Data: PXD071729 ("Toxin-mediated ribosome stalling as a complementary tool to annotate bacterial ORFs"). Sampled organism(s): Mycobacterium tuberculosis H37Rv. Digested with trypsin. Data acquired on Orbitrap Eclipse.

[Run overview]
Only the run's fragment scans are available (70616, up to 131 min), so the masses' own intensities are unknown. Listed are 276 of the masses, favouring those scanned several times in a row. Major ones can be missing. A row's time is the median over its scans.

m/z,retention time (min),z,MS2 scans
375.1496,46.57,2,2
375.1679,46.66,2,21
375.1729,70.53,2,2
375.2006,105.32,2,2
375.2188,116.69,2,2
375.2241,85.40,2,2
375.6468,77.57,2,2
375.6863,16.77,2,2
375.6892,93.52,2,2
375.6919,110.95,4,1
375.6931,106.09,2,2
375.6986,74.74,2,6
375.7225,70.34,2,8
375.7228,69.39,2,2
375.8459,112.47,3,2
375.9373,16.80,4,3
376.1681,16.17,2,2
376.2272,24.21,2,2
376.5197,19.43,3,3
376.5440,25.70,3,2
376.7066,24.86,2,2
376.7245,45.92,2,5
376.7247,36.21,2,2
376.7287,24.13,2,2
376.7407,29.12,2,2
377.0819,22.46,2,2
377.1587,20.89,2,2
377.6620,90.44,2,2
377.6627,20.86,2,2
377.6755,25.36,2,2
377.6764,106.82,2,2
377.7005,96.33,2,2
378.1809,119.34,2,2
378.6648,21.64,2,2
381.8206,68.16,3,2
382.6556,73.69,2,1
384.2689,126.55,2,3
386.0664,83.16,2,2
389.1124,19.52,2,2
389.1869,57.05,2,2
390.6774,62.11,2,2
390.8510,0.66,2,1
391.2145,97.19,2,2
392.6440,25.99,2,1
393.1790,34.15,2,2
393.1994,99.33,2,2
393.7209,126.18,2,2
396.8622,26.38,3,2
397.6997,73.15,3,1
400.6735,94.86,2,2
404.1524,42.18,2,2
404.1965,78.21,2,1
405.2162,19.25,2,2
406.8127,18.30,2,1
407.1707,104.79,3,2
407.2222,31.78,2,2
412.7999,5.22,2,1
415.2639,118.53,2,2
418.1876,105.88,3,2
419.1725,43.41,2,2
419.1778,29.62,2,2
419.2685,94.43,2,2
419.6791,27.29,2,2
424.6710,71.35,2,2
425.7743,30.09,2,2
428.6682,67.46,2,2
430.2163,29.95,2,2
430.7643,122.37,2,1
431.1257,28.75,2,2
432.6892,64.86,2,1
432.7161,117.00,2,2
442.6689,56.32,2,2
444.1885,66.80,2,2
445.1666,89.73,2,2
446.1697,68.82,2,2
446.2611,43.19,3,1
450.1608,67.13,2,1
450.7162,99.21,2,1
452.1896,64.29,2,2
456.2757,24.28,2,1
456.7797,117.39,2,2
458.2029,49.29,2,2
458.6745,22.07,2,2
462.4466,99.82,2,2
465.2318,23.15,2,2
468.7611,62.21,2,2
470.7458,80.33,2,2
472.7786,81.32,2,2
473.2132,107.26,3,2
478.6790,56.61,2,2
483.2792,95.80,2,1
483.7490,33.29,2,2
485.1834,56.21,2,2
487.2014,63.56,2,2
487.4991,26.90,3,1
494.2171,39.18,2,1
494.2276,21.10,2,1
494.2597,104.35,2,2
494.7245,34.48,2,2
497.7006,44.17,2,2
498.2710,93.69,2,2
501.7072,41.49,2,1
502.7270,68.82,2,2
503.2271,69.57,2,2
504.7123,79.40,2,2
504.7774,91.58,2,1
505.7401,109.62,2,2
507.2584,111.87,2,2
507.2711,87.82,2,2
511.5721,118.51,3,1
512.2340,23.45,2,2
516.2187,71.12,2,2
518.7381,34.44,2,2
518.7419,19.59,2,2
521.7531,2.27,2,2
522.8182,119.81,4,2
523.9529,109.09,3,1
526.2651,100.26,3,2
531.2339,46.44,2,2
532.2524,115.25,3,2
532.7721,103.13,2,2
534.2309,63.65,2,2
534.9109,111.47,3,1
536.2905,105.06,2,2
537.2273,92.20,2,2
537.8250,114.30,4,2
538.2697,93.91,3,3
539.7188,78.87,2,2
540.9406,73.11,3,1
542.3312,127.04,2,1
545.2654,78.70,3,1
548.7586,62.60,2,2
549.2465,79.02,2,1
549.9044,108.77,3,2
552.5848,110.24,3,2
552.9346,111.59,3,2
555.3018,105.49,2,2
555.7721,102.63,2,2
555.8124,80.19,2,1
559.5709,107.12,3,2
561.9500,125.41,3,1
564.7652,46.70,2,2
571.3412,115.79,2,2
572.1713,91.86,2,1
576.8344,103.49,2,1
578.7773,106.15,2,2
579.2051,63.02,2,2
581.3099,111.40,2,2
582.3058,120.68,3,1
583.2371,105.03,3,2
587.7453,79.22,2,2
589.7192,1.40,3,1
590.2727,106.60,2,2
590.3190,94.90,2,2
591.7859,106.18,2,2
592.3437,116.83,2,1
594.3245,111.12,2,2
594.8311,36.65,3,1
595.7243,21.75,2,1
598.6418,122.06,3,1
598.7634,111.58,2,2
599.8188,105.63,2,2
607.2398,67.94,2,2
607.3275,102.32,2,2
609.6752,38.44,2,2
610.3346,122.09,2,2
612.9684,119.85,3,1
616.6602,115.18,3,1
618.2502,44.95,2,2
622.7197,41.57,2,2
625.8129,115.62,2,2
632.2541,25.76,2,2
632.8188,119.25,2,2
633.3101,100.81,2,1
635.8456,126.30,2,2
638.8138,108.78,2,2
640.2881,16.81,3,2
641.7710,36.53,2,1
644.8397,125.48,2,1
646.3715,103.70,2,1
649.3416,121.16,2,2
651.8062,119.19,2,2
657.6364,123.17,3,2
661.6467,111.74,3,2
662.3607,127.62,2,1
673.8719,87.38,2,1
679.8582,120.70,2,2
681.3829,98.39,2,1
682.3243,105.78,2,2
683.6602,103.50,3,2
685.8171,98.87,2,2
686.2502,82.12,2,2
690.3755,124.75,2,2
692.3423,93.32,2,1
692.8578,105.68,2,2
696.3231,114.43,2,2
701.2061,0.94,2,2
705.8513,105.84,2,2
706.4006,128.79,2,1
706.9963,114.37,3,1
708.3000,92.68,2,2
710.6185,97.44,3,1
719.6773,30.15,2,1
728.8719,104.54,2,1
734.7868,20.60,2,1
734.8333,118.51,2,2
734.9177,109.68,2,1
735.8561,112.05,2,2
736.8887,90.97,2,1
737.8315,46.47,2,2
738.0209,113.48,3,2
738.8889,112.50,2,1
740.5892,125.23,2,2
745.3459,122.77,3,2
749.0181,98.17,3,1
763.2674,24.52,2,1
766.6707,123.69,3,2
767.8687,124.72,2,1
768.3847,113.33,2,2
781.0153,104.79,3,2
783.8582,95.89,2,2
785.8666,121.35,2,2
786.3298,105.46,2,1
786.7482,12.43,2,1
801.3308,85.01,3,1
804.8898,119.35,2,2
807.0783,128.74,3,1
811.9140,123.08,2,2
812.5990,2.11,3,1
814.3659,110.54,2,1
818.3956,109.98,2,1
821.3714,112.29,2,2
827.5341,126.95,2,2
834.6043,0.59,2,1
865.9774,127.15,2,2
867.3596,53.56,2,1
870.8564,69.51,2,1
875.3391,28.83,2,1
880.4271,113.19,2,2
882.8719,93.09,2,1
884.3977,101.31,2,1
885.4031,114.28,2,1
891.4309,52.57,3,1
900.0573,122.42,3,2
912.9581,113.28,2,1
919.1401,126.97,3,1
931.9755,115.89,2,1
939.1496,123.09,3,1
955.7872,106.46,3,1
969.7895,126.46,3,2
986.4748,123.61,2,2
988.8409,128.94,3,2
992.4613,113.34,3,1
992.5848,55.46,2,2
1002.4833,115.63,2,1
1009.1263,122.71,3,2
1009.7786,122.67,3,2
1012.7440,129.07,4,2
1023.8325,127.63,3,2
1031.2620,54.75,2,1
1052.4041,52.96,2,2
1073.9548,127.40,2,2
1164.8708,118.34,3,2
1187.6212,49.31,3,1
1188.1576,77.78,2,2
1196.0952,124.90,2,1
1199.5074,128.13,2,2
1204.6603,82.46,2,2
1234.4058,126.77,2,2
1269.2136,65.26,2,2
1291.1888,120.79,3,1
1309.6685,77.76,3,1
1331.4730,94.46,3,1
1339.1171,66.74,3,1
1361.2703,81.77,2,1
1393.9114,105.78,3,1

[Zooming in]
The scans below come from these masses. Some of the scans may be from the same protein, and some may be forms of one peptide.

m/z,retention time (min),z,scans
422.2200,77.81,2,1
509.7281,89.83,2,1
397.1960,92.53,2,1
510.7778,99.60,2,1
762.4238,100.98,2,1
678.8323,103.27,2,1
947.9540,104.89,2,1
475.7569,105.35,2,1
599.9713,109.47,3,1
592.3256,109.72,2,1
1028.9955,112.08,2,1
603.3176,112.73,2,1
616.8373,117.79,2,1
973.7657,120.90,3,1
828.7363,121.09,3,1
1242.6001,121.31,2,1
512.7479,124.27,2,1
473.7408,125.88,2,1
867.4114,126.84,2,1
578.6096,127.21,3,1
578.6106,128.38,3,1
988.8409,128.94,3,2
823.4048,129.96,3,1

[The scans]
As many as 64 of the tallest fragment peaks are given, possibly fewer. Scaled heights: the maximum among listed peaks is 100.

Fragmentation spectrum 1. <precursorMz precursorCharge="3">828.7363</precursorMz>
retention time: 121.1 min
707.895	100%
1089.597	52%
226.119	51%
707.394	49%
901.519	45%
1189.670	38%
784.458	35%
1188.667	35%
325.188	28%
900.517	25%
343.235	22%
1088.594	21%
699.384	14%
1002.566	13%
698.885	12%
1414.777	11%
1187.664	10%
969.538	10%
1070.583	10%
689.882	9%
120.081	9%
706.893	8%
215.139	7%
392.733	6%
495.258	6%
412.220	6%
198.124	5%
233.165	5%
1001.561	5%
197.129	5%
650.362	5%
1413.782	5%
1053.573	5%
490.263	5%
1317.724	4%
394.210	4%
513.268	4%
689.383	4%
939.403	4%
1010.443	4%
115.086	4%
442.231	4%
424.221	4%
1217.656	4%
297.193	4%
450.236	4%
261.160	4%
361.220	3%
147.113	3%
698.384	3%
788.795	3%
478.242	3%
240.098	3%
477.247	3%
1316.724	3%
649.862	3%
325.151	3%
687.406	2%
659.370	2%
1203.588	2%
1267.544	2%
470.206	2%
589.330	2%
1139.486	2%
Fragment assignments: y_1+ +K at 147.113; y_3+ +PV at 343.235; y_7+ at 687.406; y_8+ +P at 784.458; y_8++ at 392.733; y_10+ +GQ at 969.538; y_11+ +T at 1070.583; y_12+ +F at 1217.656; b_2+ +FL at 261.160; b_8+ at 939.403; b_9+ +A at 1010.443; b_10+ +E at 1139.486; b_11+ +Q at 1267.544; a_2+ at 233.165; Imm-F at 120.081
Putative peptide: FLSQNMM[Oxidation]AAEQFTGQPGSTVPVK
Certainty: uncertain
Not ruled out: FLSQNM[Oxidation]MAAEQFTGQPGSTVPVK (uncertain)
The site of the modification is ambiguous.
Source protein: ATP synthase subunit beta (atpD, P9WPU5)

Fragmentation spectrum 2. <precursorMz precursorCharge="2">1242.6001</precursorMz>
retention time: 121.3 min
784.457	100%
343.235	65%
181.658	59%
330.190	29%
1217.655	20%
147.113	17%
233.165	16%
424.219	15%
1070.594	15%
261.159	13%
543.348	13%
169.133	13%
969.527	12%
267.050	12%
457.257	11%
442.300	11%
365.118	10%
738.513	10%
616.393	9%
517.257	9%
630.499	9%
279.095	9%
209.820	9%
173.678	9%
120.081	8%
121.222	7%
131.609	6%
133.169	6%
Fragment assignments: y_1+ +K at 147.113; y_3+ +PV at 343.235; y_4+ +V at 442.300; y_5+ +T at 543.348; y_8+ +PGS at 784.457; y_10+ +GQ at 969.527; y_11+ +T at 1070.594; y_12+ +F at 1217.655; b_2+ +FL at 261.159; a_2+ at 233.165; Imm-F at 120.081
Putative peptide: FLSQNMM[Oxidation]AAEQFTGQPGSTVPVK
Certainty: uncertain
Not ruled out: FLSQNM[Oxidation]MAAEQFTGQPGSTVPVK (uncertain)
The site of the modification is ambiguous.
Source protein: ATP synthase subunit beta (atpD, P9WPU5)

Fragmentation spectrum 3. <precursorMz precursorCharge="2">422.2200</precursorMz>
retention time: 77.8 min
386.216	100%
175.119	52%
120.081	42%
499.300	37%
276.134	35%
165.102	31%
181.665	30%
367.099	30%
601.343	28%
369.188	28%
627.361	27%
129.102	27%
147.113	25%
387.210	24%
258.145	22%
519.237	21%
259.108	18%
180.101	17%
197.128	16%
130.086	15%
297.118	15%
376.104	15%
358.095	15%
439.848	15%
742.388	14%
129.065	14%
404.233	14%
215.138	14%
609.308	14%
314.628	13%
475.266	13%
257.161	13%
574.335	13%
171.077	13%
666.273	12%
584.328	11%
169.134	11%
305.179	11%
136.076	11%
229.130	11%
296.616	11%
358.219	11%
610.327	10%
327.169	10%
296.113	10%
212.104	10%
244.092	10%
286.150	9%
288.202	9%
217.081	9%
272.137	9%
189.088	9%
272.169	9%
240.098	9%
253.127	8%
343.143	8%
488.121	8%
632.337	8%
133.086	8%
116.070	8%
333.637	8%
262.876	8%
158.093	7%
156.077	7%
Fragment assignments: y_1+ +R at 175.119; y_3+ +PN at 386.216; y_4+ +L at 499.300; y_5+ +Q at 627.361; y_6+ +D at 742.388; b_2+ +TD at 217.081; y_1-NH3+ at 158.093; y_2-NH3+ at 272.137; y_3-NH3+ at 369.188; y_5-NH3+ at 610.327; a_2+ at 189.088
Putative peptide: TDQLPNR
Certainty: secure
Not ruled out: none in contention
Source protein: 3-hydroxyacyl-thioester dehydratase X (htdX, O53664)

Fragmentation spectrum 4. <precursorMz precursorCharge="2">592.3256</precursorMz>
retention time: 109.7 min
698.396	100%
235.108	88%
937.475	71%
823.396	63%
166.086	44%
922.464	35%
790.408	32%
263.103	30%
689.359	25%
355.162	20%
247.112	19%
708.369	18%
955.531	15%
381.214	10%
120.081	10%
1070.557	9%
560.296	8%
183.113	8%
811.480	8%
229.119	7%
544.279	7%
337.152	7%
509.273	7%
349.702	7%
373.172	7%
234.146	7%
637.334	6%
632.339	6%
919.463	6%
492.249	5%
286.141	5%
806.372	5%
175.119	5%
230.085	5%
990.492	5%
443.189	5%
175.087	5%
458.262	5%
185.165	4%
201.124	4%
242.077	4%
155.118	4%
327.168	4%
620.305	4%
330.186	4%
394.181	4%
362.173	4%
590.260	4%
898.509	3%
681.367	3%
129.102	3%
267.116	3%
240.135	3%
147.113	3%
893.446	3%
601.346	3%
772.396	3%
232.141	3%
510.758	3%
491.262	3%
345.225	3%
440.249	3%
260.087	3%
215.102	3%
Fragment assignments: y_1+ +R at 175.119; y_5+ at 601.346; y_6+ +P at 698.396; y_6++ at 349.702; y_7+ +I at 811.480; y_8+ +S at 898.509; y_9+ +G at 955.531; y_10+ +D at 1070.557; b_2+ +LD at 229.119; b_3+ +G at 286.141; b_4+ +S at 373.172; y_6-NH3+ at 681.367; b_4-H2O+ at 355.162; a_2+ at 201.124; int(DGS-H2O) at 242.077; int(DGS) at 260.087
Putative peptide: LDGSIPNQLAR
Certainty: secure
Not ruled out: none in contention
Source protein: Uncharacterized protein Rv1360 (Rv1360, P9WM03)
Probable co-eluting peptide: DFVDAQQFSK/2 at m/z 592.78, with y_1+ at 147.113; y_2+ at 234.146; b_2+ at 263.103; b_3+ at 362.173; y_3+ at 381.214; y_4+ at 509.273; y_5+ at 637.334; y_6+ at 708.369; y_7+ at 823.396; y_8+ at 922.464

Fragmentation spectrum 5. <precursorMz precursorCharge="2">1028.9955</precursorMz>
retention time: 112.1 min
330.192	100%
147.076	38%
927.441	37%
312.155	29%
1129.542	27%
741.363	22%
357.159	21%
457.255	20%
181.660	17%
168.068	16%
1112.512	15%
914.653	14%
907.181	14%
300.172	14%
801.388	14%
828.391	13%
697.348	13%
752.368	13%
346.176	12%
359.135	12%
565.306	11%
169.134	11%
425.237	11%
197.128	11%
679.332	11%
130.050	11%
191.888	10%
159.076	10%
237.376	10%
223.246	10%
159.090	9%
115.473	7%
Fragment assignments: y_1+ +Q at 147.076; y_4+ +AGA at 346.176; y_12+ at 1129.542; b_2+ +LW at 300.172; b_8+ at 927.441; y_1-NH3+ at 130.050; y_9-NH3+ at 801.388; y_12-NH3+ at 1112.512; int(PVD) at 312.155; int(C[Carbamidomethyl]PV) at 357.159; int(WGD) at 359.135; int(PVDL) at 425.237; Imm-W at 159.090
Putative peptide: LWGDC[Carbamidomethyl]PVVPVDLSANSAGAQ via the M+1 peak
Certainty: uncertain
Not ruled out: none in contention
Source protein: Ribosomal silencing factor RsfS (rsfS, O86327), if the peptide is right

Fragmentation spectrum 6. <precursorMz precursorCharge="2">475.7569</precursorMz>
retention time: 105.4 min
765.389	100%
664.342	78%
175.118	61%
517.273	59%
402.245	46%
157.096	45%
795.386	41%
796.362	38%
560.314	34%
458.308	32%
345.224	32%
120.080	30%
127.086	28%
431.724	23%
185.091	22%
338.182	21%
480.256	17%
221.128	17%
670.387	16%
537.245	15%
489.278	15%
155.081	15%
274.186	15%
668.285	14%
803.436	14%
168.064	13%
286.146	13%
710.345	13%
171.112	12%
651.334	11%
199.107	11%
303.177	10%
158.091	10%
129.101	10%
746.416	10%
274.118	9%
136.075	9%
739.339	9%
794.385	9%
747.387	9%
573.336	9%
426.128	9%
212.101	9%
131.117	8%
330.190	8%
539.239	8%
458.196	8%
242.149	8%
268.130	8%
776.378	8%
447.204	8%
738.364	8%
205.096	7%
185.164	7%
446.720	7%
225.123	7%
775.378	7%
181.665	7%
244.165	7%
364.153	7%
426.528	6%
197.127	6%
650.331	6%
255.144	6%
Fragment assignments: y_1+ +R at 175.118; y_2+ +Q at 303.177; y_3+ +V at 402.245; y_4+ +S at 489.278; y_5+ +A at 560.314; y_6++ +V at 330.190; y_7+ +S at 746.416; y_8+ +G at 803.436; b_2+ +FG at 205.096; y_1-NH3+ at 158.091; y_2-NH3+ at 286.146; b_3-H2O+ at 274.118; Imm-F at 120.080
Putative peptide: FGSVASVQR
Certainty: secure
Not ruled out: none in contention
Source protein: TIGR04338 family metallohydrolase (Rv0185, O07429)

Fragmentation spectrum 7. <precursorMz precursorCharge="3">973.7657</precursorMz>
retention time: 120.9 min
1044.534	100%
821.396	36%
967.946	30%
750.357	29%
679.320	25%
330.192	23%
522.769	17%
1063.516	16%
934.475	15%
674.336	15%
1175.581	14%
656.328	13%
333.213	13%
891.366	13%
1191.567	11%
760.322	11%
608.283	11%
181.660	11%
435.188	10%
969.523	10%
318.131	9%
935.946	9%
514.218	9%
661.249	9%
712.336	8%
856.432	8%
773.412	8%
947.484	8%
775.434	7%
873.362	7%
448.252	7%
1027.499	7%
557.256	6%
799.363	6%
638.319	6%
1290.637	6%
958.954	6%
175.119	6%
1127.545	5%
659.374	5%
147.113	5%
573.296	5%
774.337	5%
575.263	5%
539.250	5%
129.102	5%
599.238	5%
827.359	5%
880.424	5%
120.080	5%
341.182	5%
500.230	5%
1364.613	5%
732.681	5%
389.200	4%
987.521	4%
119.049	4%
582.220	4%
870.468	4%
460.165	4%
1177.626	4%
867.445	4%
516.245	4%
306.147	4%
Fragment assignments: y_1+ +R at 175.119; y_4+ +TAT at 448.252; y_5+ +C[Carbamidomethyl] at 608.283; y_6+ +A at 679.320; y_7+ +A at 750.357; y_8+ +A at 821.396; y_9+ +L at 934.475; y_10+ +E at 1063.516; y_13+ +DDA at 1364.613; b_3+ +SAF at 306.147; b_4+ +E at 435.188; b_5-H2O+ at 516.245; Imm-F at 120.080
Putative peptide: SAFEVSC[Carbamidomethyl]EVM[Oxidation]VATGADDAELAAAC[Carbamidomethyl]TATR
Certainty: probable
Not ruled out: none in contention
Source protein: Uncharacterized protein Rv1360 (Rv1360, P9WM03)
Probable co-eluting peptide: TTDVTGVVTLPEGTEMVM[Oxidation]PGDNTNISVK/3 at m/z 974.47, with y_1+ at 147.113; b_3+ at 318.131; y_3+ at 333.213; b_7+ at 674.336; y_7+ at 775.434; y_9+ at 947.484; y_10+ at 1044.534; y_11+ at 1191.567; y_12+ at 1290.637

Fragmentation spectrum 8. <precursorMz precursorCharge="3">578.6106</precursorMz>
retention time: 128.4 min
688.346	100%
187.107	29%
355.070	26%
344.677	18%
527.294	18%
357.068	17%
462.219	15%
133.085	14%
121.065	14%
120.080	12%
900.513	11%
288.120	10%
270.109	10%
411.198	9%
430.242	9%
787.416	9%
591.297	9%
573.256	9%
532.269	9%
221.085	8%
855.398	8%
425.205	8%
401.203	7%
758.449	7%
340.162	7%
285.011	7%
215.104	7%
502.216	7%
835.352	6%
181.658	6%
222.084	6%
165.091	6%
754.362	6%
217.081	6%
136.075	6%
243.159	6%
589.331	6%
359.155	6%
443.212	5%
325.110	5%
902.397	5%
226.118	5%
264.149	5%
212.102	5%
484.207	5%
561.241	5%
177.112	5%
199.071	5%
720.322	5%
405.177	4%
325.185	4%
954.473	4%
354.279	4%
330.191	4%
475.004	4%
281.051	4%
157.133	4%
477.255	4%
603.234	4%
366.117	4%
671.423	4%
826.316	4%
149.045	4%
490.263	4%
Fragment assignments: y_4+ at 430.242; y_5+ +P at 527.294; y_5++ at 264.149; y_8+ +MDE at 902.397; b_2+ +DT at 217.081; b_3+ +A at 288.120; b_4+ +L at 401.203; b_2-H2O+ at 199.071; b_3-H2O+ at 270.109; Imm-F at 120.080
Putative peptide: DTALVFGQMDEPPGTR
Certainty: probable
Not ruled out: none in contention
Source protein: ATP synthase subunit beta (atpD, P9WPU5)
Probable co-eluting peptide: DVSEAAFDLVPNQAMK/3 at m/z 578.95, with b_2+ at 215.104; b_5+ at 502.216; y_6+ at 688.346; b_7+ at 720.322; y_7+ at 787.416

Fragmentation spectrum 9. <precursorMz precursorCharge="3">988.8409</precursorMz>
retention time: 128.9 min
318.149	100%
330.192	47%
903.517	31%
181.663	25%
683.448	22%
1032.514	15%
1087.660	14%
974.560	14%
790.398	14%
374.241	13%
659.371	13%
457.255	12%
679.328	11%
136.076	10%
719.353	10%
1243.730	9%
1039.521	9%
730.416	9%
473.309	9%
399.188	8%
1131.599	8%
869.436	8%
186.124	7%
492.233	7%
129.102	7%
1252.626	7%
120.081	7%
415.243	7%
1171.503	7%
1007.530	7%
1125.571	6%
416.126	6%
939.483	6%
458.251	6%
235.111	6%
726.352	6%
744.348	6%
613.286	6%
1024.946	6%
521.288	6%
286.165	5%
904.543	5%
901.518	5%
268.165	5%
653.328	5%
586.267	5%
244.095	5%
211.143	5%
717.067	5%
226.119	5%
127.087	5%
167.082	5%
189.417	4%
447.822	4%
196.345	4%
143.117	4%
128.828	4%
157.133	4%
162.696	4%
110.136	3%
Fragment assignments: no ion series assigned
Putative peptide: unidentified

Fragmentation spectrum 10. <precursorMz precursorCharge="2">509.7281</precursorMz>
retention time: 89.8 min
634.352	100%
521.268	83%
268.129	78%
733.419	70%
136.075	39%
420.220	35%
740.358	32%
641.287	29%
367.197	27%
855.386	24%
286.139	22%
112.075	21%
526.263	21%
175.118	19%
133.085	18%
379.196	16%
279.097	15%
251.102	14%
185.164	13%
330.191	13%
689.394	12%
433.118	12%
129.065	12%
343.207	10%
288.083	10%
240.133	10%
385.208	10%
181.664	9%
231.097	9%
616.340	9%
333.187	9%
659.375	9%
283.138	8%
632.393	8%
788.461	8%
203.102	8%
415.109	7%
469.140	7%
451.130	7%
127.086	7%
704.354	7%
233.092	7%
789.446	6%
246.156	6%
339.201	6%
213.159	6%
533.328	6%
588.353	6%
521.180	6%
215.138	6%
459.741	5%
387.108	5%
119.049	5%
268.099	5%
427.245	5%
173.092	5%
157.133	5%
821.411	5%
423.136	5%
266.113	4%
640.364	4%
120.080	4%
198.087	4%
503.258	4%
Fragment assignments: y_1+ +R at 175.118; y_4+ +YTS at 526.263; y_5+ +D at 641.287; y_6+ +V at 740.358; y_7+ +D at 855.386; b_2+ +YD at 279.097; a_2+ at 251.102; Imm-Y at 136.075
Putative peptide: YDVDYTSR
Certainty: secure
Not ruled out: none in contention
Source protein: ESX-1 secretion-associated protein EspH (espH, O69732)

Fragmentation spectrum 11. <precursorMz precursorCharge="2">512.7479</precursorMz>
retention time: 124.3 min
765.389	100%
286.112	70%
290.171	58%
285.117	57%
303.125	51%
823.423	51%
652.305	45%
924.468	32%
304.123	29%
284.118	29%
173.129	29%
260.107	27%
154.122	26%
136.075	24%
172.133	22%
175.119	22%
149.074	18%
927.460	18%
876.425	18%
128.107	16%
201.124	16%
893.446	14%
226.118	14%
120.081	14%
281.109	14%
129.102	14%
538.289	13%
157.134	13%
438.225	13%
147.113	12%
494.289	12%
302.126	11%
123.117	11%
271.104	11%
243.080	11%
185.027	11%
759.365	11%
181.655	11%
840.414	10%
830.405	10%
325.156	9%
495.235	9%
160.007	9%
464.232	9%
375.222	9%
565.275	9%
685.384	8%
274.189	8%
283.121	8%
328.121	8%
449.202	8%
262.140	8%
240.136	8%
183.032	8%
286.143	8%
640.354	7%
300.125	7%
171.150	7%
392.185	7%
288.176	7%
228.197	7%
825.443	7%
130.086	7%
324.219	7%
Fragment assignments: y_1+ +R at 175.119; y_4+ +FQD at 565.275; y_5+ +S at 652.305; y_6+ +L at 765.389; y_7+ +Q at 893.446; b_2+ +MQ at 260.107; y_7-NH3+ at 876.425; y_7-H2O++ at 438.225; b_2-NH3+ at 243.080; Imm-F at 120.081
Putative peptide: MQLSFQDR
Certainty: secure
Not ruled out: none in contention
Source protein: Glucose 1-dehydrogenase (J8J21_17585, A0ABD4Q838)

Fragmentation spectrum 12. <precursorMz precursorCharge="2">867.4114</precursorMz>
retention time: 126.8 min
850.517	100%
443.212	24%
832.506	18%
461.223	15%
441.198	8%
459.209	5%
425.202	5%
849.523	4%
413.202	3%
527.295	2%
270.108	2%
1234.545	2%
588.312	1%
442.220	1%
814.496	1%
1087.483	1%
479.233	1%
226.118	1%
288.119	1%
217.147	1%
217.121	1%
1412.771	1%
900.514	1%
Fragment assignments: y_5+ at 527.295; y_10+ at 1087.483; y_11+ +F at 1234.545; b_3+ +DTA at 288.119; b_3-H2O+ at 270.108
Putative peptide: DTALVFGQMDEPPGTR
Certainty: probable
Not ruled out: none in contention
Source protein: ATP synthase subunit beta (atpD, P9WPU5)

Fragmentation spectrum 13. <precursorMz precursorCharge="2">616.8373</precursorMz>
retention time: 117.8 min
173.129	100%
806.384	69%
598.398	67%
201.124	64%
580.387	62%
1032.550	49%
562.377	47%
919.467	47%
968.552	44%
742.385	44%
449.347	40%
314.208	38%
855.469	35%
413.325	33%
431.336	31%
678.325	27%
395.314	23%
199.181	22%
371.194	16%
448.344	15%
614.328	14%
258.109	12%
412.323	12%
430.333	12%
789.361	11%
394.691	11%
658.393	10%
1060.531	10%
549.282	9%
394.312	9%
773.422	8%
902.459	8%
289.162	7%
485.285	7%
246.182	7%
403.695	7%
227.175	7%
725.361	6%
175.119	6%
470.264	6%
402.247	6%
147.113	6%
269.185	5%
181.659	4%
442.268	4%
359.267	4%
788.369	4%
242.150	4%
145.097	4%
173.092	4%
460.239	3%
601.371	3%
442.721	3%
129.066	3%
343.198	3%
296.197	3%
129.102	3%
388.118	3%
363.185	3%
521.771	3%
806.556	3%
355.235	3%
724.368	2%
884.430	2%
Fragment assignments: y_1+ +R at 175.119; y_2+ +N at 289.162; y_3+ +I at 402.247; y_4+ +M[Oxidation] at 549.282; y_5+ +E at 678.325; y_6+ +Q at 806.384; y_6++ at 403.695; y_7+ +I at 919.467; y_7++ at 460.239; y_8+ +L at 1032.550; b_2+ +TV at 201.124; b_3+ +L at 314.208; y_4-CH4SO+ at 485.285; y_5-CH4SO+ at 614.328; y_6-CH4SO+ at 742.385; y_6-H2O+ at 788.369; y_6-NH3+ at 789.361; y_6-H2O++ at 394.691; y_7-CH4SO+ at 855.469; y_8-CH4SO+ at 968.552; b_3-H2O+ at 296.197; a_2+ at 173.129; int(LI-CO) at 199.181; int(LI) at 227.175; int(IQ) at 242.150; int(QE) at 258.109; int(LIQ) at 355.235; int(IQE) at 371.194
Putative peptide: TVLIQEM[Oxidation]INR
Certainty: secure
Not ruled out: none in contention
Source protein: ATP synthase subunit beta (atpD, P9WPU5)
Probable co-eluting peptide: ATGTEDGPPFIK/2 at m/z 616.81, with y_1+ at 147.113; b_2+ at 173.092; y_5+ at 601.371; y_6+ at 658.393; y_7+ at 773.422; y_8+ at 902.459; y_10+ at 1060.531

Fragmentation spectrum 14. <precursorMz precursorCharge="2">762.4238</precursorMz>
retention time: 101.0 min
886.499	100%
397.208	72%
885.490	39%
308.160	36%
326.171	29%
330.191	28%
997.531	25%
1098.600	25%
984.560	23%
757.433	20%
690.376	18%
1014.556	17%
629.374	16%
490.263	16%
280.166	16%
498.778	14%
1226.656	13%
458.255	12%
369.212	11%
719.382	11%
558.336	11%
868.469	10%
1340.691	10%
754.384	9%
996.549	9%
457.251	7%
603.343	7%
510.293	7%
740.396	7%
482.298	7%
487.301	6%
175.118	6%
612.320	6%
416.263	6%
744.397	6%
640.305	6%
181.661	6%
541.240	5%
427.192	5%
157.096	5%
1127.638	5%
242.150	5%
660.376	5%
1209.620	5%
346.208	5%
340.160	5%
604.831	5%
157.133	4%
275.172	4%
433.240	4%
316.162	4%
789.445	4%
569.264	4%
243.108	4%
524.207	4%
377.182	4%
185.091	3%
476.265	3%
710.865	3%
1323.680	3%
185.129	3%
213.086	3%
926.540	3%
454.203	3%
Fragment assignments: y_3+ +GAK at 275.172; y_4+ +A at 346.208; y_5+ +S at 433.240; y_6+ +G at 490.263; y_7+ +I at 603.343; y_8+ +S at 690.376; y_9+ +V at 789.445; y_10+ +P at 886.499; y_11+ +Q at 1014.556; y_12+ +I at 1127.638; b_2+ +[Gln->pyro-Glu]-QT at 213.086; b_3+ +L at 326.171; b_4+ +A at 397.208; b_5+ +I at 510.293; y_11-H2O+ at 996.549; y_11-NH3+ at 997.531; y_11-H2O++ at 498.778; b_3-H2O+ at 308.160; a_2+ at 185.091; a_4+ at 369.212; a_5+ at 482.298; int(LA-CO) at 157.133; int(LA) at 185.129; int(IQ) at 242.150
Putative peptide: [Gln->pyro-Glu]-QTLAIQPVSIGSAGAK
Certainty: secure
Not ruled out: none in contention
Source protein: 3'-phosphoadenosine 5'-phosphate phosphatase (cysQ, P9WKJ1)

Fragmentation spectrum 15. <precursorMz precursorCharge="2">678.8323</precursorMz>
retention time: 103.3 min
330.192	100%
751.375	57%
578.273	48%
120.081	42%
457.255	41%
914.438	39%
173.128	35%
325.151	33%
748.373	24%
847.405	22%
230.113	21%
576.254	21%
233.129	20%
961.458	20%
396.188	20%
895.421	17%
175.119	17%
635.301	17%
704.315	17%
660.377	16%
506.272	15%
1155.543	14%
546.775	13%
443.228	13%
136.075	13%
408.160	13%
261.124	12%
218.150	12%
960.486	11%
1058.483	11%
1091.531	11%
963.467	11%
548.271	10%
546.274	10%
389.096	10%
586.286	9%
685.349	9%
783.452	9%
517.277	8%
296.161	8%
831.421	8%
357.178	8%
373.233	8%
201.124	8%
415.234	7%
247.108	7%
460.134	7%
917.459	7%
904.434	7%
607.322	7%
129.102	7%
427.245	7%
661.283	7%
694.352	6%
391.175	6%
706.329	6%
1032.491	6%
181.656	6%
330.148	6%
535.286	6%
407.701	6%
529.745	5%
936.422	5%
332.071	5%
Fragment assignments: y_1+ +R at 175.119; y_4+ +PAY at 506.272; y_5+ +T at 607.322; y_6+ +S at 694.352; y_7+ +G at 751.375; y_8+ +Y at 914.438; b_3+ +[Gln->pyro-Glu]-QIA at 296.161; b_4+ +F at 443.228; a_4+ at 415.234; int(STPA) at 357.178; Imm-F at 120.081; Imm-Y at 136.075
Putative peptide: [Gln->pyro-Glu]-QIAFYGSTPAYR
Certainty: secure
Not ruled out: none in contention
Source protein: Uncharacterized protein Rv1360 (Rv1360, P9WM03)

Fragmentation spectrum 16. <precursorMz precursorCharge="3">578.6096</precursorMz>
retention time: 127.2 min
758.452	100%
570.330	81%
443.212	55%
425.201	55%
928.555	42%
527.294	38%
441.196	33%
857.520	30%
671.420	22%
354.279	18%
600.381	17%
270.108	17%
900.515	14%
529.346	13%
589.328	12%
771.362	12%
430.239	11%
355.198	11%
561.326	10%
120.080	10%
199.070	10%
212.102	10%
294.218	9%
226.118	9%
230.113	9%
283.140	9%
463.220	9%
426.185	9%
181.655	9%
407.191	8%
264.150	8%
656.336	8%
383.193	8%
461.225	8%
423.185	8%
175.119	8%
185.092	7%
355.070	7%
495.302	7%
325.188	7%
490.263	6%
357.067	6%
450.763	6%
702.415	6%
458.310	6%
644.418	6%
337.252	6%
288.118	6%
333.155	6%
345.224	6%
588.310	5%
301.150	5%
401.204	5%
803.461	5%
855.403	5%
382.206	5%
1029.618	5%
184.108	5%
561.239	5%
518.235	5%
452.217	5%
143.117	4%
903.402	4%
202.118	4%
The same precursor as scan 8. Recurring here: that scan's b_3+, b_4+, y_4+, y_5+ and y_5++.
Fragment assignments: y_1+ +R at 175.119; y_4+ +PGT at 430.239; y_5+ +P at 527.294; y_5++ at 264.150; y_6+ +E at 656.336; y_7+ +D at 771.362; b_3+ +DTA at 288.118; b_4+ +L at 401.204; b_2-H2O+ at 199.070; b_3-H2O+ at 270.108; b_4-H2O+ at 383.193; Imm-F at 120.080
Putative peptide: DTALVFGQMDEPPGTR
Certainty: probable
Not ruled out: none in contention
Source protein: ATP synthase subunit beta (atpD, P9WPU5)
Probable co-eluting peptide: QTAVSAAALGLR/2 at m/z 579.34, with b_2+ at 230.113; b_3+ at 301.150; y_3+ at 345.224; y_4+ at 458.310; y_5+ at 529.346; y_6+ at 600.381; y_7+ at 671.420; y_8+ at 758.452; y_9+ at 857.520; y_10+ at 928.555

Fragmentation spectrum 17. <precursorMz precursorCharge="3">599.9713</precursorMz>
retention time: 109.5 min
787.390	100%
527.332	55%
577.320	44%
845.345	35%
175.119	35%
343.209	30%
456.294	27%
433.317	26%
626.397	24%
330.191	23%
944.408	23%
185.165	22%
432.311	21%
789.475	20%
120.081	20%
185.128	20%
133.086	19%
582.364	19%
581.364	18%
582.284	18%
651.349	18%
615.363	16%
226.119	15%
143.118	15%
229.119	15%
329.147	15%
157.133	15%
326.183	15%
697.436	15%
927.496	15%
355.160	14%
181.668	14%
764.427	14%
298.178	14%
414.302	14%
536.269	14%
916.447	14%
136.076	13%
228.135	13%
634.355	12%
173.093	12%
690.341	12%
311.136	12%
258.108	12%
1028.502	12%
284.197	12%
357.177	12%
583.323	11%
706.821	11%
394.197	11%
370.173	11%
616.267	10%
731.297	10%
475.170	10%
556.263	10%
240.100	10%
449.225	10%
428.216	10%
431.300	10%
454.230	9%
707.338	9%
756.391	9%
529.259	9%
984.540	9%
Fragment assignments: y_1+ +R at 175.119; y_3+ +PA at 343.209; y_4+ +L at 456.294; y_5+ +A at 527.332; y_6+ +V at 626.397; y_7+ +A at 697.436; y_10+ +TDA at 984.540; y_3-NH3+ at 326.183
Putative peptide: SSN[Deamidated]GQPEITDAAVALPAR
Certainty: favoured
Not ruled out: none in contention
Source protein: 3'-phosphoadenosine 5'-phosphate phosphatase (cysQ, P9WKJ1), if the peptide is right

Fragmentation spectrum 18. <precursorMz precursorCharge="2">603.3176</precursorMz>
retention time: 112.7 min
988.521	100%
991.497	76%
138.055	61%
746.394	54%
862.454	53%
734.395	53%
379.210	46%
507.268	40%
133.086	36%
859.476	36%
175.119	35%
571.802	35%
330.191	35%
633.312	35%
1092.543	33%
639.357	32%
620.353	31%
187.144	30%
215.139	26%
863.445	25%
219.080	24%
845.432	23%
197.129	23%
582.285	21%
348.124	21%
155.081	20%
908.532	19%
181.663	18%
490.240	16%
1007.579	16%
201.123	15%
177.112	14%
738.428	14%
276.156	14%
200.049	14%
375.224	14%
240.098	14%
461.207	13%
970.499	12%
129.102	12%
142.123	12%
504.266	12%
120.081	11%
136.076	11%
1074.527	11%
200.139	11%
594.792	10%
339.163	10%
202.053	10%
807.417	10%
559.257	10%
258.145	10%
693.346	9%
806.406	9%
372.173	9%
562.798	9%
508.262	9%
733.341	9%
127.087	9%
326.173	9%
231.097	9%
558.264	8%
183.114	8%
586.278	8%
Fragment assignments: y_1+ +R at 175.119; y_3+ +GF at 379.210; y_4+ +Q at 507.268; y_5+ +L at 620.353; y_6+ +N at 734.395; y_7+ +Q at 862.454; y_8+ +E at 991.497; y_9+ +T at 1092.543; b_2+ +LT at 215.139; b_5+ +EQN at 586.278; y_4-NH3+ at 490.240; y_7-NH3+ at 845.432; y_9-H2O+ at 1074.527; b_2-H2O+ at 197.129; b_3-H2O+ at 326.173; a_2+ at 187.144; Imm-F at 120.081
Putative peptide: LTEQNLQGFR
Certainty: secure
Not ruled out: none in contention
Source protein: Uncharacterized protein (Rv1048c, P96353)
Probable co-eluting peptide: AM[Oxidation]ELIEEVEK/2 at m/z 603.80, with b_2+ at 219.080; y_2+ at 276.156; b_3+ at 348.124; y_3+ at 375.224; b_4+ at 461.207; y_4+ at 504.266; y_5+ at 633.312; y_6+ at 746.394; y_7+ at 859.476; y_8+ at 988.521

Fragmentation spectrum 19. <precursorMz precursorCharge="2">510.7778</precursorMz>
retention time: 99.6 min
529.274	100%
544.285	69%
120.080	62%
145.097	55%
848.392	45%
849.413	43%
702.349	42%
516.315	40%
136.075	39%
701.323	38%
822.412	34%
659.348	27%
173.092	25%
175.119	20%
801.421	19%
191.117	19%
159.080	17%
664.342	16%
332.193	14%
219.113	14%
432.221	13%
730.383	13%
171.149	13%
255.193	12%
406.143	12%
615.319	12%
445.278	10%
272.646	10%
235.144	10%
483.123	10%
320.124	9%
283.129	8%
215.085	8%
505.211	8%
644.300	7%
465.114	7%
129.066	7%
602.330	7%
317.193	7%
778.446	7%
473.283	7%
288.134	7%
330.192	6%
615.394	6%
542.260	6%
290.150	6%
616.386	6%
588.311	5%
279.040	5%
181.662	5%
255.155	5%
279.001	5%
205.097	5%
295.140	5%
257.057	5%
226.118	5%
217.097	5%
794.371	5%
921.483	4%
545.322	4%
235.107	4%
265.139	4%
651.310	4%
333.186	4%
Fragment assignments: y_1+ +R at 175.119; y_5+ at 588.311; y_6+ +A at 659.348; y_7+ +Y at 822.412; y_8+ +V at 921.483; a_2+ at 171.149; Imm-Y at 136.075
Putative peptide: VVYAQEGVR
Certainty: secure
Not ruled out: none in contention
Source protein: TIGR04338 family metallohydrolase (Rv0185, O07429)
Probable co-eluting peptide: FAAAGEAVQR/2 at m/z 510.27, with b_2+ at 219.113; b_3+ at 290.150; y_4+ at 473.283; y_5+ at 602.330; y_7+ at 730.383; y_8+ at 801.421

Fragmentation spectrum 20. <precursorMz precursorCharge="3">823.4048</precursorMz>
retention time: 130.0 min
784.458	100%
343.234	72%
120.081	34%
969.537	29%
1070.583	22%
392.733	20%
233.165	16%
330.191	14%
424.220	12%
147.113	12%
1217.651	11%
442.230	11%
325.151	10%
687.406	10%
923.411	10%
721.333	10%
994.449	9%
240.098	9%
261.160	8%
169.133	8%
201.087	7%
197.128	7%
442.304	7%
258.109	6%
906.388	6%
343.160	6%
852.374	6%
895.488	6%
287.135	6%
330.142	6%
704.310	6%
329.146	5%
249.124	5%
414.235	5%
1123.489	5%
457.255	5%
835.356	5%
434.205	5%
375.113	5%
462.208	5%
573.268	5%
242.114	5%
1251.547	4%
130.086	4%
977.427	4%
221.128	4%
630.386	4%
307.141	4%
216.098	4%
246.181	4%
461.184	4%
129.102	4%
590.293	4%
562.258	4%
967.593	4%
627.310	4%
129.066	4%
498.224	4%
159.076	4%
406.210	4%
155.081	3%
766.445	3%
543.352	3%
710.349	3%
Fragment assignments: y_1+ +K at 147.113; y_2+ +V at 246.181; y_3+ +P at 343.234; y_4+ +V at 442.304; y_5+ +T at 543.352; y_6+ +S at 630.386; y_7+ +G at 687.406; y_8+ +P at 784.458; y_8++ at 392.733; y_10+ +GQ at 969.537; y_11+ +T at 1070.583; y_12+ +F at 1217.651; b_2+ +FL at 261.160; b_5+ +SQN at 590.293; b_6+ +M at 721.333; b_7+ +M at 852.374; b_8+ +A at 923.411; b_9+ +A at 994.449; b_10+ +E at 1123.489; b_11+ +Q at 1251.547; y_1-H2O+ at 129.102; y_1-NH3+ at 130.086; y_8-H2O+ at 766.445; y_9-NH3+ at 895.488; b_5-NH3+ at 573.268; b_6-NH3+ at 704.310; b_8-NH3+ at 906.388; b_9-NH3+ at 977.427; a_2+ at 233.165; int(PG) at 155.081; int(TG) at 159.076; int(VP-CO) at 169.133; int(VP) at 197.128; int(AE) at 201.087; int(SQ) at 216.098; int(FT-CO) at 221.128; int(EQ-H2O) at 240.098; int(PGS) at 242.114; int(FT) at 249.124; int(EQ) at 258.109; int(TGQ) at 287.135; int(AEQ) at 329.146; int(SQN) at 330.142; int(PGST) at 343.160; int(QFTG) at 434.205; int(PGSTV) at 442.230; int(SQNM) at 461.184; Imm-F at 120.081
Putative peptide: FLSQNMMAAEQFTGQPGSTVPVK
Certainty: secure
Not ruled out: none in contention
Source protein: ATP synthase subunit beta (atpD, P9WPU5)

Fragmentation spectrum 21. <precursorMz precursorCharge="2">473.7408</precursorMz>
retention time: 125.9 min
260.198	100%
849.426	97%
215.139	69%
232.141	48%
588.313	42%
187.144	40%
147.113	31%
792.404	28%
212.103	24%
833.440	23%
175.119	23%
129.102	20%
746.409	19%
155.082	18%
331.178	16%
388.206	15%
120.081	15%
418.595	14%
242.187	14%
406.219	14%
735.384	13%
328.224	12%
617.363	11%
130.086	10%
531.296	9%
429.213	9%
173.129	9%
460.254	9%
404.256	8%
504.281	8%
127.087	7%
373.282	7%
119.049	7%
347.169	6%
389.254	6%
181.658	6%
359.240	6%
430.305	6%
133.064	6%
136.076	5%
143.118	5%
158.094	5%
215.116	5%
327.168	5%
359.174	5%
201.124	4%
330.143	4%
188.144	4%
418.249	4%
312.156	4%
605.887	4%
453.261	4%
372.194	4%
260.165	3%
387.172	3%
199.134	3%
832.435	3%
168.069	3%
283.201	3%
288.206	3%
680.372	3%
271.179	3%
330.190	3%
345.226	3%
Fragment assignments: y_1+ +R at 175.119; y_2+ +G at 232.141; y_3+ +D at 347.169; y_4+ +L at 460.254; y_5+ +A at 531.296; y_6+ +G at 588.313; y_7+ +F at 735.384; y_8+ +G at 792.404; y_9+ +G at 849.426; b_2+ +PG at 155.082; b_3+ +G at 212.103; b_4+ +F at 359.174; y_1-NH3+ at 158.094; y_2-NH3+ at 215.116; y_3-NH3+ at 330.143; a_2+ at 127.087; a_4+ at 331.178; Imm-F at 120.081
Putative peptide: PGGFGALDGR
Certainty: secure
Not ruled out: none in contention
Source protein: Carboxylesterase/lipase Culp6 (cut6, O53581)

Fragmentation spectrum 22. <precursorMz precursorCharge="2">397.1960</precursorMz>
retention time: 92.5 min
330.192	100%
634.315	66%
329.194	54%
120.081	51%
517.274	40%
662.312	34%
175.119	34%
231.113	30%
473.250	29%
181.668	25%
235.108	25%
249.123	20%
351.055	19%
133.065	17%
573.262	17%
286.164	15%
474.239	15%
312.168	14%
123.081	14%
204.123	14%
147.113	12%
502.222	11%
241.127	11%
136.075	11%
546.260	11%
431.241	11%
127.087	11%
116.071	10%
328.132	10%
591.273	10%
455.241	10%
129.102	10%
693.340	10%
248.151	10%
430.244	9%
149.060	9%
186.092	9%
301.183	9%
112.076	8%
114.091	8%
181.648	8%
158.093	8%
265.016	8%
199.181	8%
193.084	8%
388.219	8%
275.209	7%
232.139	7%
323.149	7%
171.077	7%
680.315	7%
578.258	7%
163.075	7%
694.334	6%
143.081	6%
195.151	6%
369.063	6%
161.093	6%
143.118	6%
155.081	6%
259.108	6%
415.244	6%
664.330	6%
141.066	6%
Fragment assignments: y_1+ +R at 175.119; y_2+ +G at 232.139; y_3+ +P at 329.194; y_4+ +T at 430.244; y_5+ +S at 517.274; y_6+ +F at 664.330; y_1-NH3+ at 158.093; y_3-NH3+ at 312.168; b_2-H2O+ at 259.108; a_2+ at 249.123; Imm-F at 120.081
Putative peptide: EFSTPGR
Certainty: secure
Not ruled out: none in contention
Source protein: 3'-phosphoadenosine 5'-phosphate phosphatase (cysQ, P9WKJ1)

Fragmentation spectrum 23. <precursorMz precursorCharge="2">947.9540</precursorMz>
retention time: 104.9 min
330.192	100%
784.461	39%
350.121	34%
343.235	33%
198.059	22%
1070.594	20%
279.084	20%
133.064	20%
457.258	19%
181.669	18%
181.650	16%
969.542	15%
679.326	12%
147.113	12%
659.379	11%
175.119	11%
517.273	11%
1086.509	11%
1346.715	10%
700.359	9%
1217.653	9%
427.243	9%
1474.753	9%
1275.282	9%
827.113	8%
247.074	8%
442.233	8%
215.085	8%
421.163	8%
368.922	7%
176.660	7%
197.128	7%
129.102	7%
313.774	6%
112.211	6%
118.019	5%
Compared with scan 20, this peptide measures about 573.30 Da lighter. The peaks in common include that scan's y_1+, y_3+, y_8+, y_10+, y_11+ and y_12+. Moved by the same mass: that scan's b_8+ to 350.121 (b_3+ here).
Fragment assignments: y_1+ +K at 147.113; y_3+ +PV at 343.235; y_8+ at 784.461; y_10+ +GQ at 969.542; y_11+ +T at 1070.594; y_12+ +F at 1217.653; y_14+ +EQ at 1474.753; b_2+ +MM[Oxidation] at 279.084; b_3+ +A at 350.121; b_4+ +A at 421.163; y_1-H2O+ at 129.102; b_2-CH4SO+ at 215.085; int(PGSTV) at 442.233
Putative peptide: MM[Oxidation]AAEQFTGQPGSTVPVK
Certainty: uncertain
Not ruled out: M[Oxidation]MAAEQFTGQPGSTVPVK (uncertain)
The site of the modification is ambiguous.
Source protein: ATP synthase subunit beta (atpD, P9WPU5)

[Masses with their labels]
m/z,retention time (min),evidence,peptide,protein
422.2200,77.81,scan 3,TDQLPNR,htdX
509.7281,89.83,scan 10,YDVDYTSR,espH
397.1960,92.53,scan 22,EFSTPGR,cysQ
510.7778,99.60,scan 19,VVYAQEGVR,TIGR04338 family metallohydrolase (O07429)
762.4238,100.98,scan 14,[Gln->pyro-Glu]-QTLAIQPVSIGSAGAK,cysQ
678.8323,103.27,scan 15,[Gln->pyro-Glu]-QIAFYGSTPAYR,Rv1360
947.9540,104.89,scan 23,MM[Oxidation]AAEQFTGQPGSTVPVK (site uncertain),atpD
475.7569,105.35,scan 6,FGSVASVQR,TIGR04338 family metallohydrolase (O07429)
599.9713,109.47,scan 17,SSN[Deamidated]GQPEITDAAVALPAR (uncertain),"cysQ, if the peptide is right"
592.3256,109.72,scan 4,LDGSIPNQLAR,Rv1360
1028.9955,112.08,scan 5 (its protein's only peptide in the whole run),LWGDC[Carbamidomethyl]PVVPVDLSANSAGAQ via the M+1 peak (uncertain),"rsfS, if the peptide is right (rests on one peptide)"
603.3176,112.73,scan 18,LTEQNLQGFR,Uncharacterized protein (P96353)
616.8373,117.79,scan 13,TVLIQEM[Oxidation]INR,atpD
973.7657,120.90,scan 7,SAFEVSC[Carbamidomethyl]EVM[Oxidation]VATGADDAELAAAC[Carbamidomethyl]TATR,Rv1360
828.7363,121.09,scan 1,FLSQNMM[Oxidation]AAEQFTGQPGSTVPVK (site uncertain),atpD
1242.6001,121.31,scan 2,FLSQNMM[Oxidation]AAEQFTGQPGSTVPVK (site uncertain),atpD
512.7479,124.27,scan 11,MQLSFQDR,Glucose 1-dehydrogenase (A0ABD4Q838)
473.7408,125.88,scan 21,PGGFGALDGR,cut6
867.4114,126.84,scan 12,DTALVFGQMDEPPGTR,atpD
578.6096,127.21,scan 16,DTALVFGQMDEPPGTR,atpD
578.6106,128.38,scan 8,DTALVFGQMDEPPGTR,atpD
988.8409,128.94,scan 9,unknown,-
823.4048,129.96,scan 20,FLSQNMMAAEQFTGQPGSTVPVK,atpD

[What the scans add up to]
- Scans 1, 2, 8, 12, 13, 16, 20 and 23: 4 peptides of ATP synthase subunit beta (atpD, P9WPU5). These scans cover residues 178-187, 223-238 and 422-444 of its 486 residues.
- Scans 4, 7 and 15: 3 peptides of Uncharacterized protein Rv1360 (Rv1360, P9WM03). These scans cover residues 9-19, 216-243 and 245-256 of its 340 residues.
- Scans 6 and 19: 2 peptides of TIGR04338 family metallohydrolase (Rv0185, O07429). These scans cover residues 52-60 and 161-169 of its 169 residues.
- Scans 14 and 22: 2 peptides of 3'-phosphoadenosine 5'-phosphate phosphatase (cysQ, P9WKJ1). These scans cover residues 98-104 and 175-190 of its 267 residues. Scan 17 may belong here too.